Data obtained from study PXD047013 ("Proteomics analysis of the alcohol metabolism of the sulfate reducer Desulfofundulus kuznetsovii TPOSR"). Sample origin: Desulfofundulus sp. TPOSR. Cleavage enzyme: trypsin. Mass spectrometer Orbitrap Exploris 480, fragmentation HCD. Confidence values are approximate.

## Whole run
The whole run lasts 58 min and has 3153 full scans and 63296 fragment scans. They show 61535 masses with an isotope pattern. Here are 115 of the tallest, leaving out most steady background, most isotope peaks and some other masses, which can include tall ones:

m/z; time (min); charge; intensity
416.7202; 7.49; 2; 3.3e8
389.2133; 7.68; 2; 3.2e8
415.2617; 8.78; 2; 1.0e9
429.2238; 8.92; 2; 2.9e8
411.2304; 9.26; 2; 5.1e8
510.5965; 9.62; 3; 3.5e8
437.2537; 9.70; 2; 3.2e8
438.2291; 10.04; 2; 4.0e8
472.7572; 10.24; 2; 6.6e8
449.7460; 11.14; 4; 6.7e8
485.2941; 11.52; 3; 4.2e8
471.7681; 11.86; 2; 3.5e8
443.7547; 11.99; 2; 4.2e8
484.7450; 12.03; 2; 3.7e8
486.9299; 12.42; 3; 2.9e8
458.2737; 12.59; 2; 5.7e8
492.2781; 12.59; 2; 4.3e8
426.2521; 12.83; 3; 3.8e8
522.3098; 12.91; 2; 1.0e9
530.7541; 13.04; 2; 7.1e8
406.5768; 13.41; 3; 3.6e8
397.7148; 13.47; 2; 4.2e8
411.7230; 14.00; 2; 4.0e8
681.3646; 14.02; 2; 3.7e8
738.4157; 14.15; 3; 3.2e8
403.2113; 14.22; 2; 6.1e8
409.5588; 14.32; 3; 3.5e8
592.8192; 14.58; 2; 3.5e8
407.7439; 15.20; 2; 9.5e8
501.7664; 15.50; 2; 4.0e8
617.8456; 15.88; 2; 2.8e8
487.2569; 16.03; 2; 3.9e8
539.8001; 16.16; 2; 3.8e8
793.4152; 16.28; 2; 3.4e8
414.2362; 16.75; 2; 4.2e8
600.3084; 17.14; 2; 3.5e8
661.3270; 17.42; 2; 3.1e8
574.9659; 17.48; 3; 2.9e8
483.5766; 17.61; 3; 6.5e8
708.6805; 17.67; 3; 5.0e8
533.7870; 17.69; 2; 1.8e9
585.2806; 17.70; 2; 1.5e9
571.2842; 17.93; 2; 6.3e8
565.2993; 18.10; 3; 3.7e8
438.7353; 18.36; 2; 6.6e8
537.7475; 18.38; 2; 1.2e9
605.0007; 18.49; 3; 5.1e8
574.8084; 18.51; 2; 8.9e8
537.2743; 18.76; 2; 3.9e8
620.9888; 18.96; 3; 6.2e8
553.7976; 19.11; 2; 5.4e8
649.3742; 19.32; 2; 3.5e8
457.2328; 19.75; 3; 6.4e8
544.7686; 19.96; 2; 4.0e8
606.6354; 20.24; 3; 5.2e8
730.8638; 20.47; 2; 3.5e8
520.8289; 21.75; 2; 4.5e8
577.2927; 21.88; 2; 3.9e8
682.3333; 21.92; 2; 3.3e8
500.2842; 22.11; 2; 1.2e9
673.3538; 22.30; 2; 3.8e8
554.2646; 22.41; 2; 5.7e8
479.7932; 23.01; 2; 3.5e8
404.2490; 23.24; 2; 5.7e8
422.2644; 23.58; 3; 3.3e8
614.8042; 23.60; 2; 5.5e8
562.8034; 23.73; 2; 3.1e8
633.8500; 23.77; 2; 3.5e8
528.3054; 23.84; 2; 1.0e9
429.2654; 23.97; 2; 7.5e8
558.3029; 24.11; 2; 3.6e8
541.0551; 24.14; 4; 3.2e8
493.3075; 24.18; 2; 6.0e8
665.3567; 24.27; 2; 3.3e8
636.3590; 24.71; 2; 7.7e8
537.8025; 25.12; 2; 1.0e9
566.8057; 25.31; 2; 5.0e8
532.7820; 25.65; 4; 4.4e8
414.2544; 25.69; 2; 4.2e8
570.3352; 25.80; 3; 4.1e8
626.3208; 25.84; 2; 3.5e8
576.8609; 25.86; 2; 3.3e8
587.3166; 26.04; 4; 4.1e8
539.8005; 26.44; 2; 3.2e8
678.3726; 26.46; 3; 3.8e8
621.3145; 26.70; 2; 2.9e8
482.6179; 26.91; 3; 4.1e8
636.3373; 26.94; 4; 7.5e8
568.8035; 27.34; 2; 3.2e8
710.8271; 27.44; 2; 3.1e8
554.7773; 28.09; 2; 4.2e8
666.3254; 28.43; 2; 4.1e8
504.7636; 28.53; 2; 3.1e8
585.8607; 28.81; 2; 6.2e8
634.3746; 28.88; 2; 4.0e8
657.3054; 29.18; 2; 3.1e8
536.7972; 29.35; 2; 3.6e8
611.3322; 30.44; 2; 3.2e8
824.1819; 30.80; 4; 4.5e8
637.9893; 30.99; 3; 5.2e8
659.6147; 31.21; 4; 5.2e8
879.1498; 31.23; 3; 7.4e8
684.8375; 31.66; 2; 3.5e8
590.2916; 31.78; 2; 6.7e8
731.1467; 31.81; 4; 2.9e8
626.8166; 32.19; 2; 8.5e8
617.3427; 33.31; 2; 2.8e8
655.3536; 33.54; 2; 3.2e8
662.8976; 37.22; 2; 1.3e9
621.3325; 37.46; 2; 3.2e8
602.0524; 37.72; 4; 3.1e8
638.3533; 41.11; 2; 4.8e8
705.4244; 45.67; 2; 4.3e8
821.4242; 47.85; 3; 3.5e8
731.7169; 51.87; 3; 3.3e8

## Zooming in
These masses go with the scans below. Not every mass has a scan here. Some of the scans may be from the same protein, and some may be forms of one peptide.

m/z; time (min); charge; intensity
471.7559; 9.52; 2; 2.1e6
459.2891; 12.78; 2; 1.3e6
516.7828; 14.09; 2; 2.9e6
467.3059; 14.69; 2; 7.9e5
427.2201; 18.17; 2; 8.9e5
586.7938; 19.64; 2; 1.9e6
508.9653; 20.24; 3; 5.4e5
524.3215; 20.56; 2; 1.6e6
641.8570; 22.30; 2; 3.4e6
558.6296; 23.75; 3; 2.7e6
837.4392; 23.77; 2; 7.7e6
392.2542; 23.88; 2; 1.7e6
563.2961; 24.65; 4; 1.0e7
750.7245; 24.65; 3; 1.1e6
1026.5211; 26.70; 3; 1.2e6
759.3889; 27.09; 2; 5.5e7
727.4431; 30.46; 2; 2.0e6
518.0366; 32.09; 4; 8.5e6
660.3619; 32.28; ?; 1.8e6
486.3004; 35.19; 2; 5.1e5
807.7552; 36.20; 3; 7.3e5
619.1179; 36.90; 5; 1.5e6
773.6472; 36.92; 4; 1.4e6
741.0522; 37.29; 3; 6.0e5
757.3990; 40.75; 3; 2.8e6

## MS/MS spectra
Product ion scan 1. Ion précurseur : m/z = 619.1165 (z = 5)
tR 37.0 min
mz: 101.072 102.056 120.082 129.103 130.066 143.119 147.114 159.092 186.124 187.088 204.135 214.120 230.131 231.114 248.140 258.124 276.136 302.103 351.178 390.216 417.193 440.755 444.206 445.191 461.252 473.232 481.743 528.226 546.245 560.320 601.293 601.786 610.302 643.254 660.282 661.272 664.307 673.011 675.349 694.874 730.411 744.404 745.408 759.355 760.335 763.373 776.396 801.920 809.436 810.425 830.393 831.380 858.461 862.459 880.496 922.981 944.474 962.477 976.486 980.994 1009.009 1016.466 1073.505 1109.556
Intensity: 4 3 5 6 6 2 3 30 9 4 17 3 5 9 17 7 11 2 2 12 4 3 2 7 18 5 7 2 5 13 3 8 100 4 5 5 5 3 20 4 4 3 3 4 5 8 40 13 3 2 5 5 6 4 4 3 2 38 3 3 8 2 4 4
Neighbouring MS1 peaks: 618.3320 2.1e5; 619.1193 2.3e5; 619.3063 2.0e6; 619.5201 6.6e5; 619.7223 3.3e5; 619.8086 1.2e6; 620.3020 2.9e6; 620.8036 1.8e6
Labelled peaks: 147.114 (y(1)); 675.349 (y(5)); 694.874 (y(11)^2); 744.404 (y(12)^2); 858.461 (y(14)^2); 922.981 (y(15)^2); 1009.009 (y(17)^2); 673.011 (y(17)^3); 214.120 (b(2)); 351.178 (b(3)); 664.307 (b(6)); 763.373 (b(7)); 862.459 (b(8)); 976.486 (b(9)); 129.103 (y(1)-H2O); 130.066 (y(2)-NH3^2); 187.088 (y(3)-NH3^2); 186.124 (a(2)); 102.056 (E immonium)
Match: VNHPSEVVNVGDEVD[Methyl]VMVLRVDRENEK
ID confidence: 0.35
Alternative assignments: VNHPSEVVNVGDE[Methyl]VDVMVLRVDRENEK (0.30); VNHPSEVVNVGD[Methyl]EVDVMVLRVDRENEK (0.10); something unlisted (0.25)

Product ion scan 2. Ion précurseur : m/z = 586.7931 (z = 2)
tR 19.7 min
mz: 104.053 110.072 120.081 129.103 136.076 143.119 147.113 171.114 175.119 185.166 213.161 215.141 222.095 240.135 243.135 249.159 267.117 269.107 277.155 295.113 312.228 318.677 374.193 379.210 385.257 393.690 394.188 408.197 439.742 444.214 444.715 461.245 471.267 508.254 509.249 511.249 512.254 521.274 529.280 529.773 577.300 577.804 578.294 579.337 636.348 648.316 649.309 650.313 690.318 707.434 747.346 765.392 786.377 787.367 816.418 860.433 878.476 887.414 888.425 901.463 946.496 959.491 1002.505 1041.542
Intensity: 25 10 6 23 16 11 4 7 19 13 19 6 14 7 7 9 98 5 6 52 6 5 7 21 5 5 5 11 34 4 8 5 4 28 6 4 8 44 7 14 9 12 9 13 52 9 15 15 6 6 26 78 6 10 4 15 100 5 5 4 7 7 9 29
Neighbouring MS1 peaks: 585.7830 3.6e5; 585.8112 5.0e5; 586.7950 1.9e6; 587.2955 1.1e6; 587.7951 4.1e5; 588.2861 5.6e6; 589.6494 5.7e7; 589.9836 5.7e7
Labelled peaks: 175.119 (y(1)); 379.210 (y(3)); 508.254 (y(4)); 636.348 (y(5)); 318.677 (y(5)^2); 765.392 (y(6)); 878.476 (y(7)); 439.742 (y(7)^2); 1041.542 (y(8)); 521.274 (y(8)^2); 295.113 (b(2)); 408.197 (b(3)); 374.193 (y(6)-H2O^2); 267.117 (a(2)); 215.141 (int. LE-CO); 243.135 (int. LE); 249.159 (int. YL-CO); 277.155 (int. YL); 444.214 (int. EKEG); 104.053 (M immonium); 120.081 (F immonium); 136.076 (Y immonium)
Match: MYLEKEGFR
ID confidence: 0.99
Alternative assignments: none

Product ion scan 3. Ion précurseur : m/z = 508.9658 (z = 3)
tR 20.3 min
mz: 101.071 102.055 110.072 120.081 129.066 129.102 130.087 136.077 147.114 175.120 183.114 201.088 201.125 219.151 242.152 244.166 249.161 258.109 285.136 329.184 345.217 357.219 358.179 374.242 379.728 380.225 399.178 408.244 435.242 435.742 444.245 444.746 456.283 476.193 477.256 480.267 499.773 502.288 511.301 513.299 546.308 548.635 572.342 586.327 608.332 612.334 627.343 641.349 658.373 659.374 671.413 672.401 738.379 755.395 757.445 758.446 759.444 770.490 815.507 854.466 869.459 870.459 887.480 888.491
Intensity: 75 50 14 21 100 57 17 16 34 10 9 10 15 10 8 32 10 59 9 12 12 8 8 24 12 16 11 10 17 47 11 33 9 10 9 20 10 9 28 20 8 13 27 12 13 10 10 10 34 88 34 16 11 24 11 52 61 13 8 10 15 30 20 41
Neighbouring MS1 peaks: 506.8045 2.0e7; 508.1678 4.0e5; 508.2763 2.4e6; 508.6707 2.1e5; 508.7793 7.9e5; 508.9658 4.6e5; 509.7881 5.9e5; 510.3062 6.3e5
Labelled peaks: 147.114 (y(1)); 244.166 (y(2)); 345.217 (y(3)); 572.342 (y(5)); 671.413 (y(6)); 770.490 (y(7)); 357.219 (b(3)); 456.283 (b(4)); 627.343 (b(6)); 755.395 (b(7)); 854.466 (b(8)); 129.102 (y(1)-H2O); 130.087 (y(1)-NH3); 738.379 (b(7)-NH3); 101.071 (Q immonium); 102.055 (E immonium)
Match: KVEVNGQVVNLTPK
ID confidence: 0.99
Alternative assignments: none

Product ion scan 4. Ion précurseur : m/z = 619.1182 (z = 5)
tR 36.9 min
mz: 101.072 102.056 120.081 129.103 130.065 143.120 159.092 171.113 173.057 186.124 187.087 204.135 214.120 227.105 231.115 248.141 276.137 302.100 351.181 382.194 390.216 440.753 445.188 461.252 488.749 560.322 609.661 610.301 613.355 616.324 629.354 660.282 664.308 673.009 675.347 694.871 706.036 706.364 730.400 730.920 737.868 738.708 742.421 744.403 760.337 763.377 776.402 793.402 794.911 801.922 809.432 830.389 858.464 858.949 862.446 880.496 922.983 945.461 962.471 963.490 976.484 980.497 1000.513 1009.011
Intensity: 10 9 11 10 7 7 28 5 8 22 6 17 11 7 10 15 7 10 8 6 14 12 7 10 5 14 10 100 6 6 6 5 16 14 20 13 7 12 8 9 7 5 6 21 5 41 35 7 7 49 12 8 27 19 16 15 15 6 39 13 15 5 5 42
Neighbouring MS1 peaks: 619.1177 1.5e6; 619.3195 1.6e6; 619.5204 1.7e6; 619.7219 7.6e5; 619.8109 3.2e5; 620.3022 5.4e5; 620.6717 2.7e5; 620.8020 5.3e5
Labelled peaks: 675.347 (y(5)); 629.354 (y(10)^2); 694.871 (y(11)^2); 744.403 (y(12)^2); 858.464 (y(14)^2); 922.983 (y(15)^2); 980.497 (y(16)^2); 1009.011 (y(17)^2); 673.009 (y(17)^3); 706.036 (y(18)^3); 214.120 (b(2)); 351.181 (b(3)); 664.308 (b(6)); 763.377 (b(7)); 382.194 (b(7)^2); 862.446 (b(8)); 976.484 (b(9)); 488.749 (b(9)^2); 129.103 (y(1)-H2O); 187.087 (y(3)-NH3^2); 186.124 (a(2)); 302.100 (int. GDE); 102.056 (E immonium); 706.364 (y(18)^3+i)
Match: VNHPSEVVNVGDEVD[Methyl]VMVLRVDRENEK
ID confidence: 0.45
Alternative assignments: VNHPSEVVNVGDE[Methyl]VDVMVLRVDRENEK (0.30); something unlisted (0.25)

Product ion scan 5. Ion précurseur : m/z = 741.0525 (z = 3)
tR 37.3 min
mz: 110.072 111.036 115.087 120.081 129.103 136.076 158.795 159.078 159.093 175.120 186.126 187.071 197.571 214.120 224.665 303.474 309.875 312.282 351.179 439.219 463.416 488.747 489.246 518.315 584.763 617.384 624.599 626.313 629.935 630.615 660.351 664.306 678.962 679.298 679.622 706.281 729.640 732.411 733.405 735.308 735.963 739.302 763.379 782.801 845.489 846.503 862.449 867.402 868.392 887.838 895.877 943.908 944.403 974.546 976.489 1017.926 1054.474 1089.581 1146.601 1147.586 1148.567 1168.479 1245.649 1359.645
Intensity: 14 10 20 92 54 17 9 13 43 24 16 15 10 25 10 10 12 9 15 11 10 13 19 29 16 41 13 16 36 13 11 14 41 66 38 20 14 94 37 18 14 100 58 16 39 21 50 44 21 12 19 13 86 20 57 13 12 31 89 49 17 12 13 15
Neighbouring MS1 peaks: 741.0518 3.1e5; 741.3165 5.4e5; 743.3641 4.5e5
Labelled peaks: 175.120 (y(1)); 518.315 (y(4)); 617.384 (y(5)); 732.411 (y(6)); 974.546 (y(8)); 1146.601 (y(10)); 1245.649 (y(11)); 214.120 (b(2)); 351.179 (b(3)); 664.306 (b(6)); 763.379 (b(7)); 862.449 (b(8)); 976.489 (b(9)); 488.747 (b(9)^2); 186.126 (a(2)); 110.072 (H immonium)
Match: VNHPSEVVNVGDE[Methyl]VDVMVLR
ID confidence: 0.45
Alternative assignments: VNHPSEVVNVGDEVD[Methyl]VMVLR (0.20); VNHPSEVVNVGD[Methyl]EVDVMVLR (0.05); something unlisted (0.30)

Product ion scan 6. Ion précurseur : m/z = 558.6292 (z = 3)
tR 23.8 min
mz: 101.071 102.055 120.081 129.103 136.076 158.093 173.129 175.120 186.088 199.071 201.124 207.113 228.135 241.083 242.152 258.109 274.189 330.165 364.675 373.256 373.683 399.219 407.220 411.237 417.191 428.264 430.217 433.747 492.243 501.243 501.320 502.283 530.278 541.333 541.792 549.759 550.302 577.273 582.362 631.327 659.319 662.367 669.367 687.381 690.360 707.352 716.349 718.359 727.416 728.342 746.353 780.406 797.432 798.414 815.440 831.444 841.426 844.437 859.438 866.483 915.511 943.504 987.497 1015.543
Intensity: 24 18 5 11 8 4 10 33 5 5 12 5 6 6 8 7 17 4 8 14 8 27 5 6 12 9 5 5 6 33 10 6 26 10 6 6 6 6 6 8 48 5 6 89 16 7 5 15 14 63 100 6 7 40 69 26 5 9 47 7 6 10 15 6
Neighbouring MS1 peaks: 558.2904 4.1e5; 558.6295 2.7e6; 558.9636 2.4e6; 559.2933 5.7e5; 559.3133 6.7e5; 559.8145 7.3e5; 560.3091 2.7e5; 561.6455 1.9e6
Labelled peaks: 175.120 (y(1)); 274.189 (y(2)); 373.256 (y(3)); 501.320 (y(4)); 687.381 (y(6)); 815.440 (y(7)); 417.191 (b(3)); 530.278 (b(4)); 659.319 (b(5)); 330.165 (b(5)^2); 746.353 (b(6)); 373.683 (b(6)^2); 859.438 (b(7)); 987.497 (b(8)); 158.093 (y(1)-NH3); 669.367 (y(6)-H2O); 797.432 (y(7)-H2O); 798.414 (y(7)-NH3); 399.219 (y(7)-H2O^2); 728.342 (b(6)-H2O); 364.675 (b(6)-H2O^2); 841.426 (b(7)-H2O); 502.283 (a(4)); 631.327 (a(5)); 718.359 (a(6)); 831.444 (a(7)); 173.129 (int. SL-CO); 186.088 (int. GQ); 201.124 (int. SL); 228.135 (int. QV); 242.152 (int. LQ); 258.109 (int. QE); 101.071 (Q immonium); 102.055 (E immonium)
Match: REMLESLQEGQVVR
ID confidence: 0.99
Alternative assignments: none

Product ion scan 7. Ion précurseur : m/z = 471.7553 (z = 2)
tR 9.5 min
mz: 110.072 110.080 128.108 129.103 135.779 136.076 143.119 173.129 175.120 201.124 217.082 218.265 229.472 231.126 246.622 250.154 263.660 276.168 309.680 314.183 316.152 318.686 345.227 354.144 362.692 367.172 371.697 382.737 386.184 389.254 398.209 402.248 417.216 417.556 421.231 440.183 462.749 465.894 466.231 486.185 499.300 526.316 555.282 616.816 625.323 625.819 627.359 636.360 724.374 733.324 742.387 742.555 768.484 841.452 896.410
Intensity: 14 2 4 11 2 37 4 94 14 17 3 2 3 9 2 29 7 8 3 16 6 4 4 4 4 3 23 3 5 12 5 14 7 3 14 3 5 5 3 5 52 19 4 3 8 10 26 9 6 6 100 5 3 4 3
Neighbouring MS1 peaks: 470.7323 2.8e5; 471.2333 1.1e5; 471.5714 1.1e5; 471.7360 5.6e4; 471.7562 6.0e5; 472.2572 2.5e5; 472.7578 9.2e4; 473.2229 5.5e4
Labelled peaks: 175.120 (y(1)); 276.168 (y(2)); 389.254 (y(3)); 526.316 (y(4)); 263.660 (y(4)^2); 627.359 (y(5)); 314.183 (y(5)^2); 742.387 (y(6)); 371.697 (y(6)^2); 841.452 (y(7)); 421.231 (y(7)^2); 201.124 (b(2)); 316.152 (b(3)); 724.374 (y(6)-H2O); 362.692 (y(6)-H2O^2); 173.129 (a(2)); 462.749 (prec-H2O^2); 217.082 (int. DT); 354.144 (int. DTH); 110.072 (H immonium)
Match: TVDTHITR
ID confidence: 0.99
Alternative assignments: none

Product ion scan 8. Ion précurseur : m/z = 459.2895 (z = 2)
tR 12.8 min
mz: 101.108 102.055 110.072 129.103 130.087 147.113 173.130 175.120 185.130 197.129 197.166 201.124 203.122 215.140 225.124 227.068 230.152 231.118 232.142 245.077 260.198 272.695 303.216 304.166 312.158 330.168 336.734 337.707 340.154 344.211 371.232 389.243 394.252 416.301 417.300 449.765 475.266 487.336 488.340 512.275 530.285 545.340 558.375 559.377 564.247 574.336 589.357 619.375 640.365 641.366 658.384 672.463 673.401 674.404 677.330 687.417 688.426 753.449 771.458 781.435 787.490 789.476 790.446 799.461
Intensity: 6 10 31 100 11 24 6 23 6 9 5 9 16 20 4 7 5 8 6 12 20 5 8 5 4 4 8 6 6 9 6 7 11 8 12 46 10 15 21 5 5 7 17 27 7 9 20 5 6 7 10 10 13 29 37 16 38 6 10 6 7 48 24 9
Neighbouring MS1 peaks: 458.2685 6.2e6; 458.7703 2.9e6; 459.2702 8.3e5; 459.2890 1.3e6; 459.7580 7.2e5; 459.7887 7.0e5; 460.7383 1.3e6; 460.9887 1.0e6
Labelled peaks: 147.113 (y(1)); 260.198 (y(2)); 389.243 (y(3)); 589.357 (y(5)); 688.426 (y(6)); 789.476 (y(7)); 230.152 (b(2)); 658.384 (b(6)); 771.458 (b(7)); 129.103 (y(1)-H2O); 130.087 (y(1)-NH3); 371.232 (y(3)-H2O); 640.365 (b(6)-H2O); 753.449 (b(7)-H2O); 101.108 (a(1)); 312.158 (int. TVE-H2O); 330.168 (int. TVE); 102.055 (E immonium)
Match: KTVTVELK
ID confidence: 0.99
Alternative assignments: none

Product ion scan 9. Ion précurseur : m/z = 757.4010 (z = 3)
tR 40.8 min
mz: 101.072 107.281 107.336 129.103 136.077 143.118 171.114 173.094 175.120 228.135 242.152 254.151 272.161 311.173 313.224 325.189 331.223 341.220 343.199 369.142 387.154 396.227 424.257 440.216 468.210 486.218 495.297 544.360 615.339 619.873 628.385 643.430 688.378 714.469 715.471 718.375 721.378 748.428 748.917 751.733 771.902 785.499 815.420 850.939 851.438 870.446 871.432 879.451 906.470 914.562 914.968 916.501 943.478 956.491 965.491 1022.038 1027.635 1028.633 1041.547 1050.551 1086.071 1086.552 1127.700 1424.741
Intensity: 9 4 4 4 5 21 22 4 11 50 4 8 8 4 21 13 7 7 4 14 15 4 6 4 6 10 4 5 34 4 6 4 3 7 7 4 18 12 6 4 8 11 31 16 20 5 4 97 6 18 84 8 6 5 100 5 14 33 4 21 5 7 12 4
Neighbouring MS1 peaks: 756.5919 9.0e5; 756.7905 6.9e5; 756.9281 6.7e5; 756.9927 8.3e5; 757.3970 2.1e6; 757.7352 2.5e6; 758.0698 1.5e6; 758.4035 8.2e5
Labelled peaks: 175.120 (y(1)); 331.223 (y(2)); 688.378 (y(5)); 615.339 (y(9)^2); 721.378 (y(11)^2); 771.902 (y(12)^2); 815.420 (y(13)^2); 850.939 (y(14)^2); 879.451 (y(15)^2); 914.968 (y(16)^2); 965.491 (y(17)^2); 1022.038 (y(18)^2); 1050.551 (y(19)^2); 1086.071 (y(20)^2); 171.114 (b(2)); 228.135 (b(3)); 341.220 (b(4)); 870.446 (y(15)-H2O^2); 956.491 (y(17)-H2O^2); 1041.547 (y(19)-H2O^2); 424.257 (b(5)-H2O); 495.297 (b(6)-H2O); 143.118 (a(2)); 313.224 (a(4)); 751.733 (prec-NH3^3); 173.094 (int. TA); 242.152 (int. AGL); 254.151 (int. GLT-H2O); 272.161 (int. GLT); 343.199 (int. AGLT); 851.438 (y(14)^2+i)
Match: VAGLTAGASTPDWIIEEVERR
ID confidence: 0.99
Alternative assignments: none

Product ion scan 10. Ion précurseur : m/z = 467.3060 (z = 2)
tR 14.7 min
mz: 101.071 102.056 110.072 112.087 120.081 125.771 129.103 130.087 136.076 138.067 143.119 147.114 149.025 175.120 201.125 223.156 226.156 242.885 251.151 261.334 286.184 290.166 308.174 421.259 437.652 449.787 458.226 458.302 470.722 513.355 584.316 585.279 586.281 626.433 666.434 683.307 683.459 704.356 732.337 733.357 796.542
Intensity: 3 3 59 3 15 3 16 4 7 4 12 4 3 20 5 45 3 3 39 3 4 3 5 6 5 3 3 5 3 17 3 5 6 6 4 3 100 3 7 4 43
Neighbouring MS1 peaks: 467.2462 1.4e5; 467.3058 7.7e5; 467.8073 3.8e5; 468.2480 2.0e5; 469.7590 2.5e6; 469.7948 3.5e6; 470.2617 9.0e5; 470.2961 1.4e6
Labelled peaks: 147.114 (y(1)); 513.355 (y(4)); 683.459 (y(5)); 796.542 (y(6)); 251.151 (b(2)); 421.259 (b(3)); 129.103 (y(1)-H2O); 130.087 (y(1)-NH3); 286.184 (y(2)-NH3); 666.434 (y(5)-NH3); 223.156 (a(2)); 458.302 (prec-H2O^2); 110.072 (H immonium); 112.087 (R-NH3 immonium); 143.119 (K(ac) immonium)
Match: HLK[Acetyl]LPRK
ID confidence: 0.75
Alternative assignments: something unlisted (0.25)

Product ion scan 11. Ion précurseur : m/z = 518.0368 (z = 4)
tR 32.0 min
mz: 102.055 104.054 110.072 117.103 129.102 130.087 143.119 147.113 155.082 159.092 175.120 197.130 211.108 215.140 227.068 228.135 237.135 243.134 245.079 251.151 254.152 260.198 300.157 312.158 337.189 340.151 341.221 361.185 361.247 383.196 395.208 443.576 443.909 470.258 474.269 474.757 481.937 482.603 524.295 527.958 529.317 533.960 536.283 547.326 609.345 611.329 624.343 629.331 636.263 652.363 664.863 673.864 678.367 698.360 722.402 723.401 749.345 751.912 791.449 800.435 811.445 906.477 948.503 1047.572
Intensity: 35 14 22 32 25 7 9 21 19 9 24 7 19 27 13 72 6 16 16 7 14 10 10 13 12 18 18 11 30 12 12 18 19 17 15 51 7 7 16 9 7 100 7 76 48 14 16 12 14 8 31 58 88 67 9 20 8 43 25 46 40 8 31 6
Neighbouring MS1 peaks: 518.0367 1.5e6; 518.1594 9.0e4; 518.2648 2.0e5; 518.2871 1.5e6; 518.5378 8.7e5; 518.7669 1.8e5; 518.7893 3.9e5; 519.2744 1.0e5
Labelled peaks: 175.120 (y(1)); 361.185 (y(3)); 474.269 (y(4)); 611.329 (y(5)); 698.360 (y(6)); 811.445 (y(7)); 948.503 (y(8)); 474.757 (y(8)^2); 1047.572 (y(9)); 524.295 (y(9)^2); 609.345 (y(11)^2); 673.864 (y(12)^2); 482.603 (y(13)^3); 751.912 (y(14)^2); 800.435 (y(15)^2); 533.960 (y(15)^3); 228.135 (b(2)); 341.221 (b(3)); 470.258 (b(4)); 624.343 (b(6)); 723.401 (b(7)); 664.863 (y(12)-H2O^2); 211.108 (b(2)-NH3); 155.082 (int. PG); 215.140 (int. LE-CO); 237.135 (int. VH); 243.134 (int. LE); 251.151 (int. HI); 254.152 (int. PGV); 300.157 (int. EGL); 383.196 (int. EPGV); 102.055 (E immonium); 110.072 (H immonium)
Match: VQLEPGVEGLVHISHLADR
ID confidence: 0.99
Alternative assignments: none

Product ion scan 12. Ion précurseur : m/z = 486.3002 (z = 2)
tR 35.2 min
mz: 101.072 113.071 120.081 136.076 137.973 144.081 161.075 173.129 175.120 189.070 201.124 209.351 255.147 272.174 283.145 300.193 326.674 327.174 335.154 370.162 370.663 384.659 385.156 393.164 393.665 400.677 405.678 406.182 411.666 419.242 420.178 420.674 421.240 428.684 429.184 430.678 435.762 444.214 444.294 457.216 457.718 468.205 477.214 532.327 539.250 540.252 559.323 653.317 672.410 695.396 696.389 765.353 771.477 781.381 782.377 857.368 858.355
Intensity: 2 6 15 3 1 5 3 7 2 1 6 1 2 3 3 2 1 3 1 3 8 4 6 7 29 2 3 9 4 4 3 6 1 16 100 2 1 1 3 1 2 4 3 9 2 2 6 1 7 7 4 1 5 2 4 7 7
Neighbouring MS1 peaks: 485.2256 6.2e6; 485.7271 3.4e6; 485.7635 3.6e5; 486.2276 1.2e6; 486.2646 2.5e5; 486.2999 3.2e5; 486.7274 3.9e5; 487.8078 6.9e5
Labelled peaks: 175.120 (y(1)); 444.294 (y(4)); 559.323 (y(5)); 672.410 (y(6)); 771.477 (y(7)); 201.124 (b(2)); 300.193 (b(3)); 173.129 (a(2))
Match: SLVLDVLGR
ID confidence: 0.90
Alternative assignments: none

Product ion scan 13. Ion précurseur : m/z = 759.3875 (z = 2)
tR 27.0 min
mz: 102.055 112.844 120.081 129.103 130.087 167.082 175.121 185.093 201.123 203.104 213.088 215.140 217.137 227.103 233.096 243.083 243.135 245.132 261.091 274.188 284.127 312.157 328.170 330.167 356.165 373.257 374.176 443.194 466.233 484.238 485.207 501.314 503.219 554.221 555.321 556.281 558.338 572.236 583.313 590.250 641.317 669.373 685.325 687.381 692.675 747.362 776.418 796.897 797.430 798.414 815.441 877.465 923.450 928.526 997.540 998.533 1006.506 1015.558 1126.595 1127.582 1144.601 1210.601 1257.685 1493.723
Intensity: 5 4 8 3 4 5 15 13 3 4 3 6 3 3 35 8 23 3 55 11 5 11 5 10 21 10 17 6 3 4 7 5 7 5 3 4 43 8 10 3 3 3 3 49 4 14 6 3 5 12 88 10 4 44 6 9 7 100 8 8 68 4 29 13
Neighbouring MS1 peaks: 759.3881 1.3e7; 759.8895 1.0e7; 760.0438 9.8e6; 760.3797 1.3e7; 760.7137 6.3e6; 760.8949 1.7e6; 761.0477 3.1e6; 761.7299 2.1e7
Against scan 6, this peptide measures about 156.11 Da lighter. Recurring here: scan 6's y(1), y(2), y(3), y(4), y(6) and y(7). Moved by the same mass: scan 6's b(3) to 261.091 (b(2) here), b(4) to 374.176 (b(3) here), b(5) to 503.219 (b(4) here), b(6) to 590.250 (b(5) here).
Labelled peaks: 175.121 (y(1)); 274.188 (y(2)); 373.257 (y(3)); 501.314 (y(4)); 558.338 (y(5)); 687.381 (y(6)); 815.441 (y(7)); 928.526 (y(8)); 1015.558 (y(9)); 1144.601 (y(10)); 1257.685 (y(11)); 261.091 (b(2)); 374.176 (b(3)); 503.219 (b(4)); 590.250 (b(5)); 669.373 (y(6)-H2O); 797.430 (y(7)-H2O); 798.414 (y(7)-NH3); 997.540 (y(9)-H2O); 998.533 (y(9)-NH3); 1126.595 (y(10)-H2O); 1127.582 (y(10)-NH3); 243.083 (b(2)-H2O); 356.165 (b(3)-H2O); 485.207 (b(4)-H2O); 572.236 (b(5)-H2O); 685.325 (b(6)-H2O); 102.055 (a(1)); 233.096 (a(2)); 201.123 (int. SL); 215.140 (int. LE-CO); 217.137 (int. ML-CO); 243.135 (int. LE); 245.132 (int. ML); 312.157 (int. LES-H2O); 330.167 (int. LES); 443.194 (int. QEGQ)
Match: EMLESLQEGQVVR
ID confidence: 0.99
Alternative assignments: none

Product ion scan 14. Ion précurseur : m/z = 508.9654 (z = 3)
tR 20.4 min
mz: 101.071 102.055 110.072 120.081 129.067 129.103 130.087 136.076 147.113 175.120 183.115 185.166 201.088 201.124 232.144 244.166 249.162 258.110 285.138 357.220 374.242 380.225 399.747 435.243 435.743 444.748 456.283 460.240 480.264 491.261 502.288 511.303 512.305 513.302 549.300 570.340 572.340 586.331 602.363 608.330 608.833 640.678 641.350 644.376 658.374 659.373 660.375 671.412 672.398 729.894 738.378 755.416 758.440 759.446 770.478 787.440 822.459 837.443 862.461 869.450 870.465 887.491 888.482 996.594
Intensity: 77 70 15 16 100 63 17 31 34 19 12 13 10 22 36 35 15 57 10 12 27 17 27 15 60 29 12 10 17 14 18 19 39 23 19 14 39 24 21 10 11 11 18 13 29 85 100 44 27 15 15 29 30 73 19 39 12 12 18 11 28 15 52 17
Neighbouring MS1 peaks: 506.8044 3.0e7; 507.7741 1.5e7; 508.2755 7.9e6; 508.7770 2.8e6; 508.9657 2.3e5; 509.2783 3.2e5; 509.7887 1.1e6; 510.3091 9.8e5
Same precursor as scan 3 and at about the same time. Shared peaks include scan 3's b(3), b(4), y(1), y(2), y(5), y(6) and y(7).
Labelled peaks: 147.113 (y(1)); 244.166 (y(2)); 572.340 (y(5)); 671.412 (y(6)); 770.478 (y(7)); 357.220 (b(3)); 456.283 (b(4)); 755.416 (b(7)); 129.103 (y(1)-H2O); 130.087 (y(1)-NH3); 738.378 (b(7)-NH3); 837.443 (b(8)-NH3); 101.071 (Q immonium); 102.055 (E immonium)
Match: KVEVNGQVVNLTPK
ID confidence: 0.99
Alternative assignments: none

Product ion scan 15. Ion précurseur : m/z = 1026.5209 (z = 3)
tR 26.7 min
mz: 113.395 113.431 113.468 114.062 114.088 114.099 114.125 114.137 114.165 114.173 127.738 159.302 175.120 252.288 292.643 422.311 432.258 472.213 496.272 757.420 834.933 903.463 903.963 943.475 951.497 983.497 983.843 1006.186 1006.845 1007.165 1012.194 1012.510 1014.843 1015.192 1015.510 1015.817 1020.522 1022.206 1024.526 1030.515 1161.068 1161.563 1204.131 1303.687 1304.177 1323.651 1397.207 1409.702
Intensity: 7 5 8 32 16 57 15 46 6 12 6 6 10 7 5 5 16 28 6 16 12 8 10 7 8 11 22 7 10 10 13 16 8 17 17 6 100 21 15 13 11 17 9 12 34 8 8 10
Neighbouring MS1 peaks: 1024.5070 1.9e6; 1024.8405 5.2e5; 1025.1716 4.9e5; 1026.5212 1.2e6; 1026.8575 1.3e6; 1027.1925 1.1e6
Labelled peaks: 175.120 (y(1)); 432.258 (y(4)); 757.420 (y(7)); 943.475 (y(9)); 1030.515 (y(10)); 1409.702 (y(13)); 1303.687 (y(23)^2); 472.213 (b(4)); 834.933 (b(14)^2); 903.463 (b(15)^2); 1024.526 (b(17)^2); 1161.068 (b(20)^2); 1323.651 (b(23)^2); 1012.510 (y(10)-H2O); 951.497 (b(16)-NH3^2); 1015.510 (b(17)-H2O^2); 1020.522 (prec-H2O^3); 903.963 (b(15)^2+i); 1161.563 (b(20)^2+i)
Match: ERADAERAWVKLNEHLESGEPVEGTVR
ID confidence: 0.90
Alternative assignments: none

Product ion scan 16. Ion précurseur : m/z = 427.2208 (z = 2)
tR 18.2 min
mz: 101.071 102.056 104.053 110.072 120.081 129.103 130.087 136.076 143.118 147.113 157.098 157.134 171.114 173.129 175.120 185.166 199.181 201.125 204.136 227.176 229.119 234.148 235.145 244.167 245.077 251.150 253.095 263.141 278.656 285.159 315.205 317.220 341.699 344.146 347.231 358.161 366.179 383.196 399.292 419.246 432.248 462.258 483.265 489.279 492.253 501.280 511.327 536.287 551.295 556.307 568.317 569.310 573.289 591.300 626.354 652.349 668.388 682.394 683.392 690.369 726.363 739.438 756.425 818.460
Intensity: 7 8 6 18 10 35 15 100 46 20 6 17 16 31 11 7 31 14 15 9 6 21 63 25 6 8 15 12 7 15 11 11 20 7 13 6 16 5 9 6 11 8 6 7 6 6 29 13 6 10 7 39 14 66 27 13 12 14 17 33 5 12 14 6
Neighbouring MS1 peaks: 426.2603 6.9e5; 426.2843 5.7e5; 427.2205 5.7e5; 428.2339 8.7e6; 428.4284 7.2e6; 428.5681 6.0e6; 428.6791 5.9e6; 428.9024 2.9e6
Labelled peaks: 147.113 (y(1)); 234.148 (y(2)); 347.231 (y(3)); 462.258 (y(4)); 591.300 (y(5)); 690.369 (y(6)); 263.141 (b(2)); 129.103 (y(1)-H2O); 130.087 (y(1)-NH3); 573.289 (y(5)-H2O); 235.145 (a(2)); 344.146 (int. VED); 358.161 (int. EDL); 102.056 (E immonium); 136.076 (Y immonium)
Match: YVEDLSK
ID confidence: 0.99
Alternative assignments: none

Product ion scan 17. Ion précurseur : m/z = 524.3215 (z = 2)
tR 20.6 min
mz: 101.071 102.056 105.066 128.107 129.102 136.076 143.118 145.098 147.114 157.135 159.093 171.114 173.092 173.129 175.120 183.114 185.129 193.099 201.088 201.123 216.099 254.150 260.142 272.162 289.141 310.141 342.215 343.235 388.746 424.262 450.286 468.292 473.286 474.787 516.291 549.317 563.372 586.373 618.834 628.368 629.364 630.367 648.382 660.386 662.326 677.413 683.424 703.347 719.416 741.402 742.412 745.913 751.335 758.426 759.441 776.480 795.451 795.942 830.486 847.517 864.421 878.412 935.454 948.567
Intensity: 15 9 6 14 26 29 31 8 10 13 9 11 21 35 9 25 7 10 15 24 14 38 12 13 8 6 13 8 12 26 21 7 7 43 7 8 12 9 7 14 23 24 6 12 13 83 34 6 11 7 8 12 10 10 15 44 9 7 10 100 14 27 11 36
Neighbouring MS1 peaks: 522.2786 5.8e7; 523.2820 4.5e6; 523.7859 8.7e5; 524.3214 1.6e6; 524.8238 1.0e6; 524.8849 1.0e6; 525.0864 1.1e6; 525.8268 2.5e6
Labelled peaks: 147.114 (y(1)); 450.286 (y(3)); 563.372 (y(4)); 677.413 (y(5)); 776.480 (y(6)); 388.746 (y(6)^2); 847.517 (y(7)); 424.262 (y(7)^2); 948.567 (y(8)); 474.787 (y(8)^2); 201.123 (b(2)); 272.162 (b(3)); 129.102 (y(1)-H2O); 660.386 (y(5)-NH3); 830.486 (y(7)-NH3); 183.114 (b(2)-H2O); 254.150 (b(3)-H2O); 173.129 (a(2)); 143.118 (int. AV-CO); 145.098 (int. TA-CO); 171.114 (int. AV); 173.092 (int. TA)
Match: VTAVNIFRK
ID confidence: 0.99
Alternative assignments: none

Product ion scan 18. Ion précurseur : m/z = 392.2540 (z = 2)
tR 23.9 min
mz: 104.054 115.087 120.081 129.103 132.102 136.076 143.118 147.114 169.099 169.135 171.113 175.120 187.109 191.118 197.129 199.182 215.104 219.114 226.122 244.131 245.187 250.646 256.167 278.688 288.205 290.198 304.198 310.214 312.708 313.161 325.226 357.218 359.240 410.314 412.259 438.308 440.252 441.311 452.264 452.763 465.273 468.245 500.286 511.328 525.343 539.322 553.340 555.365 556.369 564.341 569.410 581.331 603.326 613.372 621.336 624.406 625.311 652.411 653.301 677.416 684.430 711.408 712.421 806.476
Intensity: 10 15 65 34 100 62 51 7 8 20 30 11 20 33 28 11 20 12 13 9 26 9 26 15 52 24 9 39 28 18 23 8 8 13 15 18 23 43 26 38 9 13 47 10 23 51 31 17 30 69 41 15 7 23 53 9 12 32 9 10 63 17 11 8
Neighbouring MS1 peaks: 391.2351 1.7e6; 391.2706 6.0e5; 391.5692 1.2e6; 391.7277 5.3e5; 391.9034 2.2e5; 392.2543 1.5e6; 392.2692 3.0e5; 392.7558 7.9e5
Labelled peaks: no ion series assigned
Match: not identified

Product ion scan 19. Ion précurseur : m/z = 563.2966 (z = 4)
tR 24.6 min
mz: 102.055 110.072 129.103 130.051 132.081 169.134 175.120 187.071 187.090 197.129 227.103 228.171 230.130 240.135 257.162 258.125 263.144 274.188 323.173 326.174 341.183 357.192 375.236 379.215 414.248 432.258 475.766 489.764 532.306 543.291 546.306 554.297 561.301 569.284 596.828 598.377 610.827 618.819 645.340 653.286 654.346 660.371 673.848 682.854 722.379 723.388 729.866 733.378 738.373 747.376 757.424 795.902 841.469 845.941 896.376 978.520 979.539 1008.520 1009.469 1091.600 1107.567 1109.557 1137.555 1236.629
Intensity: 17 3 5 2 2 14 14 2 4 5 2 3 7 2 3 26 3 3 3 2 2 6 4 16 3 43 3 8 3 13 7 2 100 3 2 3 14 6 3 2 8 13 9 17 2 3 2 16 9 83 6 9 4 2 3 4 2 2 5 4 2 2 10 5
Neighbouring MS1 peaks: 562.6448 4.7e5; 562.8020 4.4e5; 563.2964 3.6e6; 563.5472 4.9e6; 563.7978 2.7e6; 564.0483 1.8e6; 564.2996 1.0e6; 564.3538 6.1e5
Relative to scan 15, the neutral mass is about 827.38 Da lighter. The peaks in common include that scan's y(1), y(4) and y(7). Shifted by that mass, divided by the ion's charge: that scan's b(15)^2 to 489.764 (b(8)^2 here), b(17)^2 to 610.827 (b(10)^2 here), b(20)^2 to 747.376 (b(13)^2 here).
Labelled peaks: 175.120 (y(1)); 274.188 (y(2)); 375.236 (y(3)); 432.258 (y(4)); 561.301 (y(5)); 660.371 (y(6)); 757.424 (y(7)); 379.215 (y(7)^2); 258.125 (b(2)); 357.192 (b(3)); 598.377 (b(5)); 978.520 (b(8)); 489.764 (b(8)^2); 1091.600 (b(9)); 546.306 (b(9)^2); 610.827 (b(10)^2); 654.346 (b(11)^2); 682.854 (b(12)^2); 747.376 (b(13)^2); 795.902 (b(14)^2); 257.162 (y(2)-NH3); 414.248 (y(4)-H2O); 543.291 (y(5)-H2O); 645.340 (b(11)-H2O^2); 673.848 (b(12)-H2O^2); 738.373 (b(13)-H2O^2); 230.130 (a(2)); 169.134 (int. PV-CO); 187.071 (int. GE); 197.129 (int. PV); 227.103 (int. EP); 228.171 (int. VK); 326.174 (int. EPV); 102.055 (E immonium); 110.072 (H immonium)
Match: AWVKLNEHLESGEPVEGTVR
ID confidence: 0.99
Alternative assignments: none

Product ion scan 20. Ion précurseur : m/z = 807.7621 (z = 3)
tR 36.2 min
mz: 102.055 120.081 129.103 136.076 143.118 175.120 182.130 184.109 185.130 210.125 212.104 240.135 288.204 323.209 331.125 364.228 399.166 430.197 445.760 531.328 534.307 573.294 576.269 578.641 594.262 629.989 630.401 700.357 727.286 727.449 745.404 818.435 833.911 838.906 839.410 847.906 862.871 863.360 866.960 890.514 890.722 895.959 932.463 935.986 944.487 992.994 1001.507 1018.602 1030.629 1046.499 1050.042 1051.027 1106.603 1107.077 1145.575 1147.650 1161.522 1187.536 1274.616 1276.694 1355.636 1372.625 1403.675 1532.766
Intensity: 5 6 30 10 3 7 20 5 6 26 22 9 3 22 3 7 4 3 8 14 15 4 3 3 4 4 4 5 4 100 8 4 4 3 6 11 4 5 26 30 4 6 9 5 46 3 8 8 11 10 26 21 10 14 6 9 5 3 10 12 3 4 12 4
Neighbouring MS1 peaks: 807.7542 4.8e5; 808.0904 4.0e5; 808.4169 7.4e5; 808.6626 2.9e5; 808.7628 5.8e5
Labelled peaks: no ion series assigned
Match: unassigned

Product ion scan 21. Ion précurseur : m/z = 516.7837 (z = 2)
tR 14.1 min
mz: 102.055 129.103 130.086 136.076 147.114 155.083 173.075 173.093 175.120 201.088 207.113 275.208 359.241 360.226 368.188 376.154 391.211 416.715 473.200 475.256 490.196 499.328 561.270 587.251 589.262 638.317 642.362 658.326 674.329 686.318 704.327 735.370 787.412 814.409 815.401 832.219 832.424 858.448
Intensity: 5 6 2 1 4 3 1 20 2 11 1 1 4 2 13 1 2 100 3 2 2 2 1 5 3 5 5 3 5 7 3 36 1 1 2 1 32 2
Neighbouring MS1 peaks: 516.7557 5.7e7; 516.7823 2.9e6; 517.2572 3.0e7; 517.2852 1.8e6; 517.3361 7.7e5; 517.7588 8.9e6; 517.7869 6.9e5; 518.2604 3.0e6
Labelled peaks: no ion series assigned
Match: unidentified

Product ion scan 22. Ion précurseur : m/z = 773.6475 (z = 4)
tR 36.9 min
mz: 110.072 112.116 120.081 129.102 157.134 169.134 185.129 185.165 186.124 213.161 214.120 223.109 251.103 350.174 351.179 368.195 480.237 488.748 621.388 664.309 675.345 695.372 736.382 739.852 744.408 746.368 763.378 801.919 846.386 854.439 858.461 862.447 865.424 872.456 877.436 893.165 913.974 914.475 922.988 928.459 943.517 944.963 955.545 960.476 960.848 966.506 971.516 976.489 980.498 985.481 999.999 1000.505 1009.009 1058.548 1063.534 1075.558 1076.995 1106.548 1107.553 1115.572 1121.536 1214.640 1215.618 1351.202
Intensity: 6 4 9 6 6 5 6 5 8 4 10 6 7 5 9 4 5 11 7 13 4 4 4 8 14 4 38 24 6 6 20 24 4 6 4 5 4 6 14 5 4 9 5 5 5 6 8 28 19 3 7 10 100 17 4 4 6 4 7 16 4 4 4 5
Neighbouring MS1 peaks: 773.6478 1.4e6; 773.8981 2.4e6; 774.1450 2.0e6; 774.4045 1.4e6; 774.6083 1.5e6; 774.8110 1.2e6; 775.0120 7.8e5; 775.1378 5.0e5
Labelled peaks: 675.345 (y(5)); 744.408 (y(12)^2); 858.461 (y(14)^2); 922.988 (y(15)^2); 980.498 (y(16)^2); 1009.009 (y(17)^2); 1058.548 (y(18)^2); 1115.572 (y(19)^2); 1214.640 (y(21)^2); 914.475 (y(24)^3); 214.120 (b(2)); 351.179 (b(3)); 664.309 (b(6)); 763.378 (b(7)); 862.447 (b(8)); 976.489 (b(9)); 488.748 (b(9)^2); 1075.558 (b(10)); 129.102 (y(1)-H2O); 913.974 (y(15)-H2O^2); 999.999 (y(17)-H2O^2); 1000.505 (y(17)-NH3^2); 480.237 (b(9)-NH3^2); 186.124 (a(2)); 185.165 (int. VL-CO); 213.161 (int. VL); 110.072 (H immonium)
Match: VNHPSEVVNVGDEVD[Methyl]VMVLRVDRENEK
ID confidence: 0.25
Alternative assignments: VNHPSEVVNVGDE[Methyl]VDVMVLRVDRENEK (0.10); something unlisted (0.65)

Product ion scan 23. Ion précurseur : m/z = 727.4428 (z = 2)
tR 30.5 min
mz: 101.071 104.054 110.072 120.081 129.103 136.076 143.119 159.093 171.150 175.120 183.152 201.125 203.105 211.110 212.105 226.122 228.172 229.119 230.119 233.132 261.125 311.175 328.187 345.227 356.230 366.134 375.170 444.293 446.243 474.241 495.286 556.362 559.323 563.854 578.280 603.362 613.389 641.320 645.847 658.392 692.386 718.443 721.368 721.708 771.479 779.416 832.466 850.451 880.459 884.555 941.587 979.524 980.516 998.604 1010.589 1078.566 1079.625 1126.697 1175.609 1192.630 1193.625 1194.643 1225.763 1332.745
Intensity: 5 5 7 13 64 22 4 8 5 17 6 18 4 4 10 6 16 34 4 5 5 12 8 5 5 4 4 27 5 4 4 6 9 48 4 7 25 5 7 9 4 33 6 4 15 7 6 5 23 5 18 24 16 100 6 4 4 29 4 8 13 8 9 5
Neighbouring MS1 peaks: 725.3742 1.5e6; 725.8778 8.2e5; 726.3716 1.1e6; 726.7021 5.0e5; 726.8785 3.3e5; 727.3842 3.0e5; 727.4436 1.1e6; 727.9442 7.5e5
Labelled peaks: 175.120 (y(1)); 345.227 (y(3)); 444.293 (y(4)); 559.323 (y(5)); 658.392 (y(6)); 771.479 (y(7)); 884.555 (y(8)); 941.587 (y(9)); 998.604 (y(10)); 1126.697 (y(11)); 563.854 (y(11)^2); 1225.763 (y(12)); 613.389 (y(12)^2); 229.119 (b(2)); 328.187 (b(3)); 1010.589 (b(10)); 211.110 (b(2)-H2O); 201.125 (a(2)); 718.443 (prec-H2O^2); 228.172 (int. VK); 356.230 (int. KGGL)
Match: EVVKGGLLVDVGLR
ID confidence: 0.99
Alternative assignments: none

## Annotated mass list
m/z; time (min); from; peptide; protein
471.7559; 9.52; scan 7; TVDTHITR; Stage 0 sporulation protein A homolog (A0A1M6CIX3)
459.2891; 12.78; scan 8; KTVTVELK; Cell fate regulator YaaT, PSP1 superfamily (Controls sporulation, competence, biofilm development) (A0A1M6HUS9)
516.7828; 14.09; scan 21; not assigned; -
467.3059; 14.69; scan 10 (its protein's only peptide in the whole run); HLK[Acetyl]LPRK (uncertain); ytvI, if the peptide is right (rests on one peptide)
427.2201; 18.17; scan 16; YVEDLSK; ispH
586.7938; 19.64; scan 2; MYLEKEGFR; a variant or close relative of Stage 0 sporulation protein A homolog (A0A1M6CIX3)
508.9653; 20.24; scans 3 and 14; KVEVNGQVVNLTPK; Stage 0 sporulation protein A homolog (A0A1M6CIX3)
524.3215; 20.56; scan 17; VTAVNIFRK; Cell fate regulator YaaT, PSP1 superfamily (Controls sporulation, competence, biofilm development) (A0A1M6HUS9)
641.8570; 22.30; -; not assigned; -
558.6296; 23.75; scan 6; REMLESLQEGQVVR; ispH
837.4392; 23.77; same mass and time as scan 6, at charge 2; REMLESLQEGQVVR; ispH
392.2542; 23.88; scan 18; not assigned; -
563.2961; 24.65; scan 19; AWVKLNEHLESGEPVEGTVR; ispH
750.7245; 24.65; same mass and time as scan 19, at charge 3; AWVKLNEHLESGEPVEGTVR; ispH
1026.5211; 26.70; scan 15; ERADAERAWVKLNEHLESGEPVEGTVR; ispH
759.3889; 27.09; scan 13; EMLESLQEGQVVR; ispH
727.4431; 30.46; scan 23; EVVKGGLLVDVGLR; ispH
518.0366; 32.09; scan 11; VQLEPGVEGLVHISHLADR; ispH
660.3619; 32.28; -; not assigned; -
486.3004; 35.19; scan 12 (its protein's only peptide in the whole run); SLVLDVLGR; CoA ester lyase (A0A6N7IQM2) (rests on one peptide)
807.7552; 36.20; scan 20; not assigned; -
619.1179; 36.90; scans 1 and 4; VNHPSEVVNVGDEVD[Methyl]VMVLRVDRENEK (only a guess); ispH, if the peptide is right
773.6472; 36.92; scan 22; VNHPSEVVNVGDEVD[Methyl]VMVLRVDRENEK (only a guess); ispH, if the peptide is right
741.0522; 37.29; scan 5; VNHPSEVVNVGDE[Methyl]VDVMVLR (only a guess); ispH, if the peptide is right
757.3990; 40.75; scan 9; VAGLTAGASTPDWIIEEVERR; ispH

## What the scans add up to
- Scans 2, 3, 7 and 14: 3 peptides of Stage 0 sporulation protein A homolog (SAMN02745219_00698, A0A1M6CIX3, Desulfofundulus thermosubterraneus) or of its close relatives.
- Scans 6, 9, 11, 13, 15, 16, 19 and 23: 8 peptides of 4-hydroxy-3-methylbut-2-enyl diphosphate reductase (ispH, A0A1M6HHQ0, Desulfofundulus thermosubterraneus). These scans cover residues 232-252, 414-454, 466-472, 509-522 and 620-638 of its 709 residues. Scans 1, 4, 5 and 22 may belong here too.
- Scans 8 and 17: 2 peptides of Cell fate regulator YaaT, PSP1 superfamily (Controls sporulation, competence, biofilm development) (SAMN02745219_02108, A0A1M6HUS9, Desulfofundulus thermosubterraneus). These scans cover residues 236-251 of its 308 residues.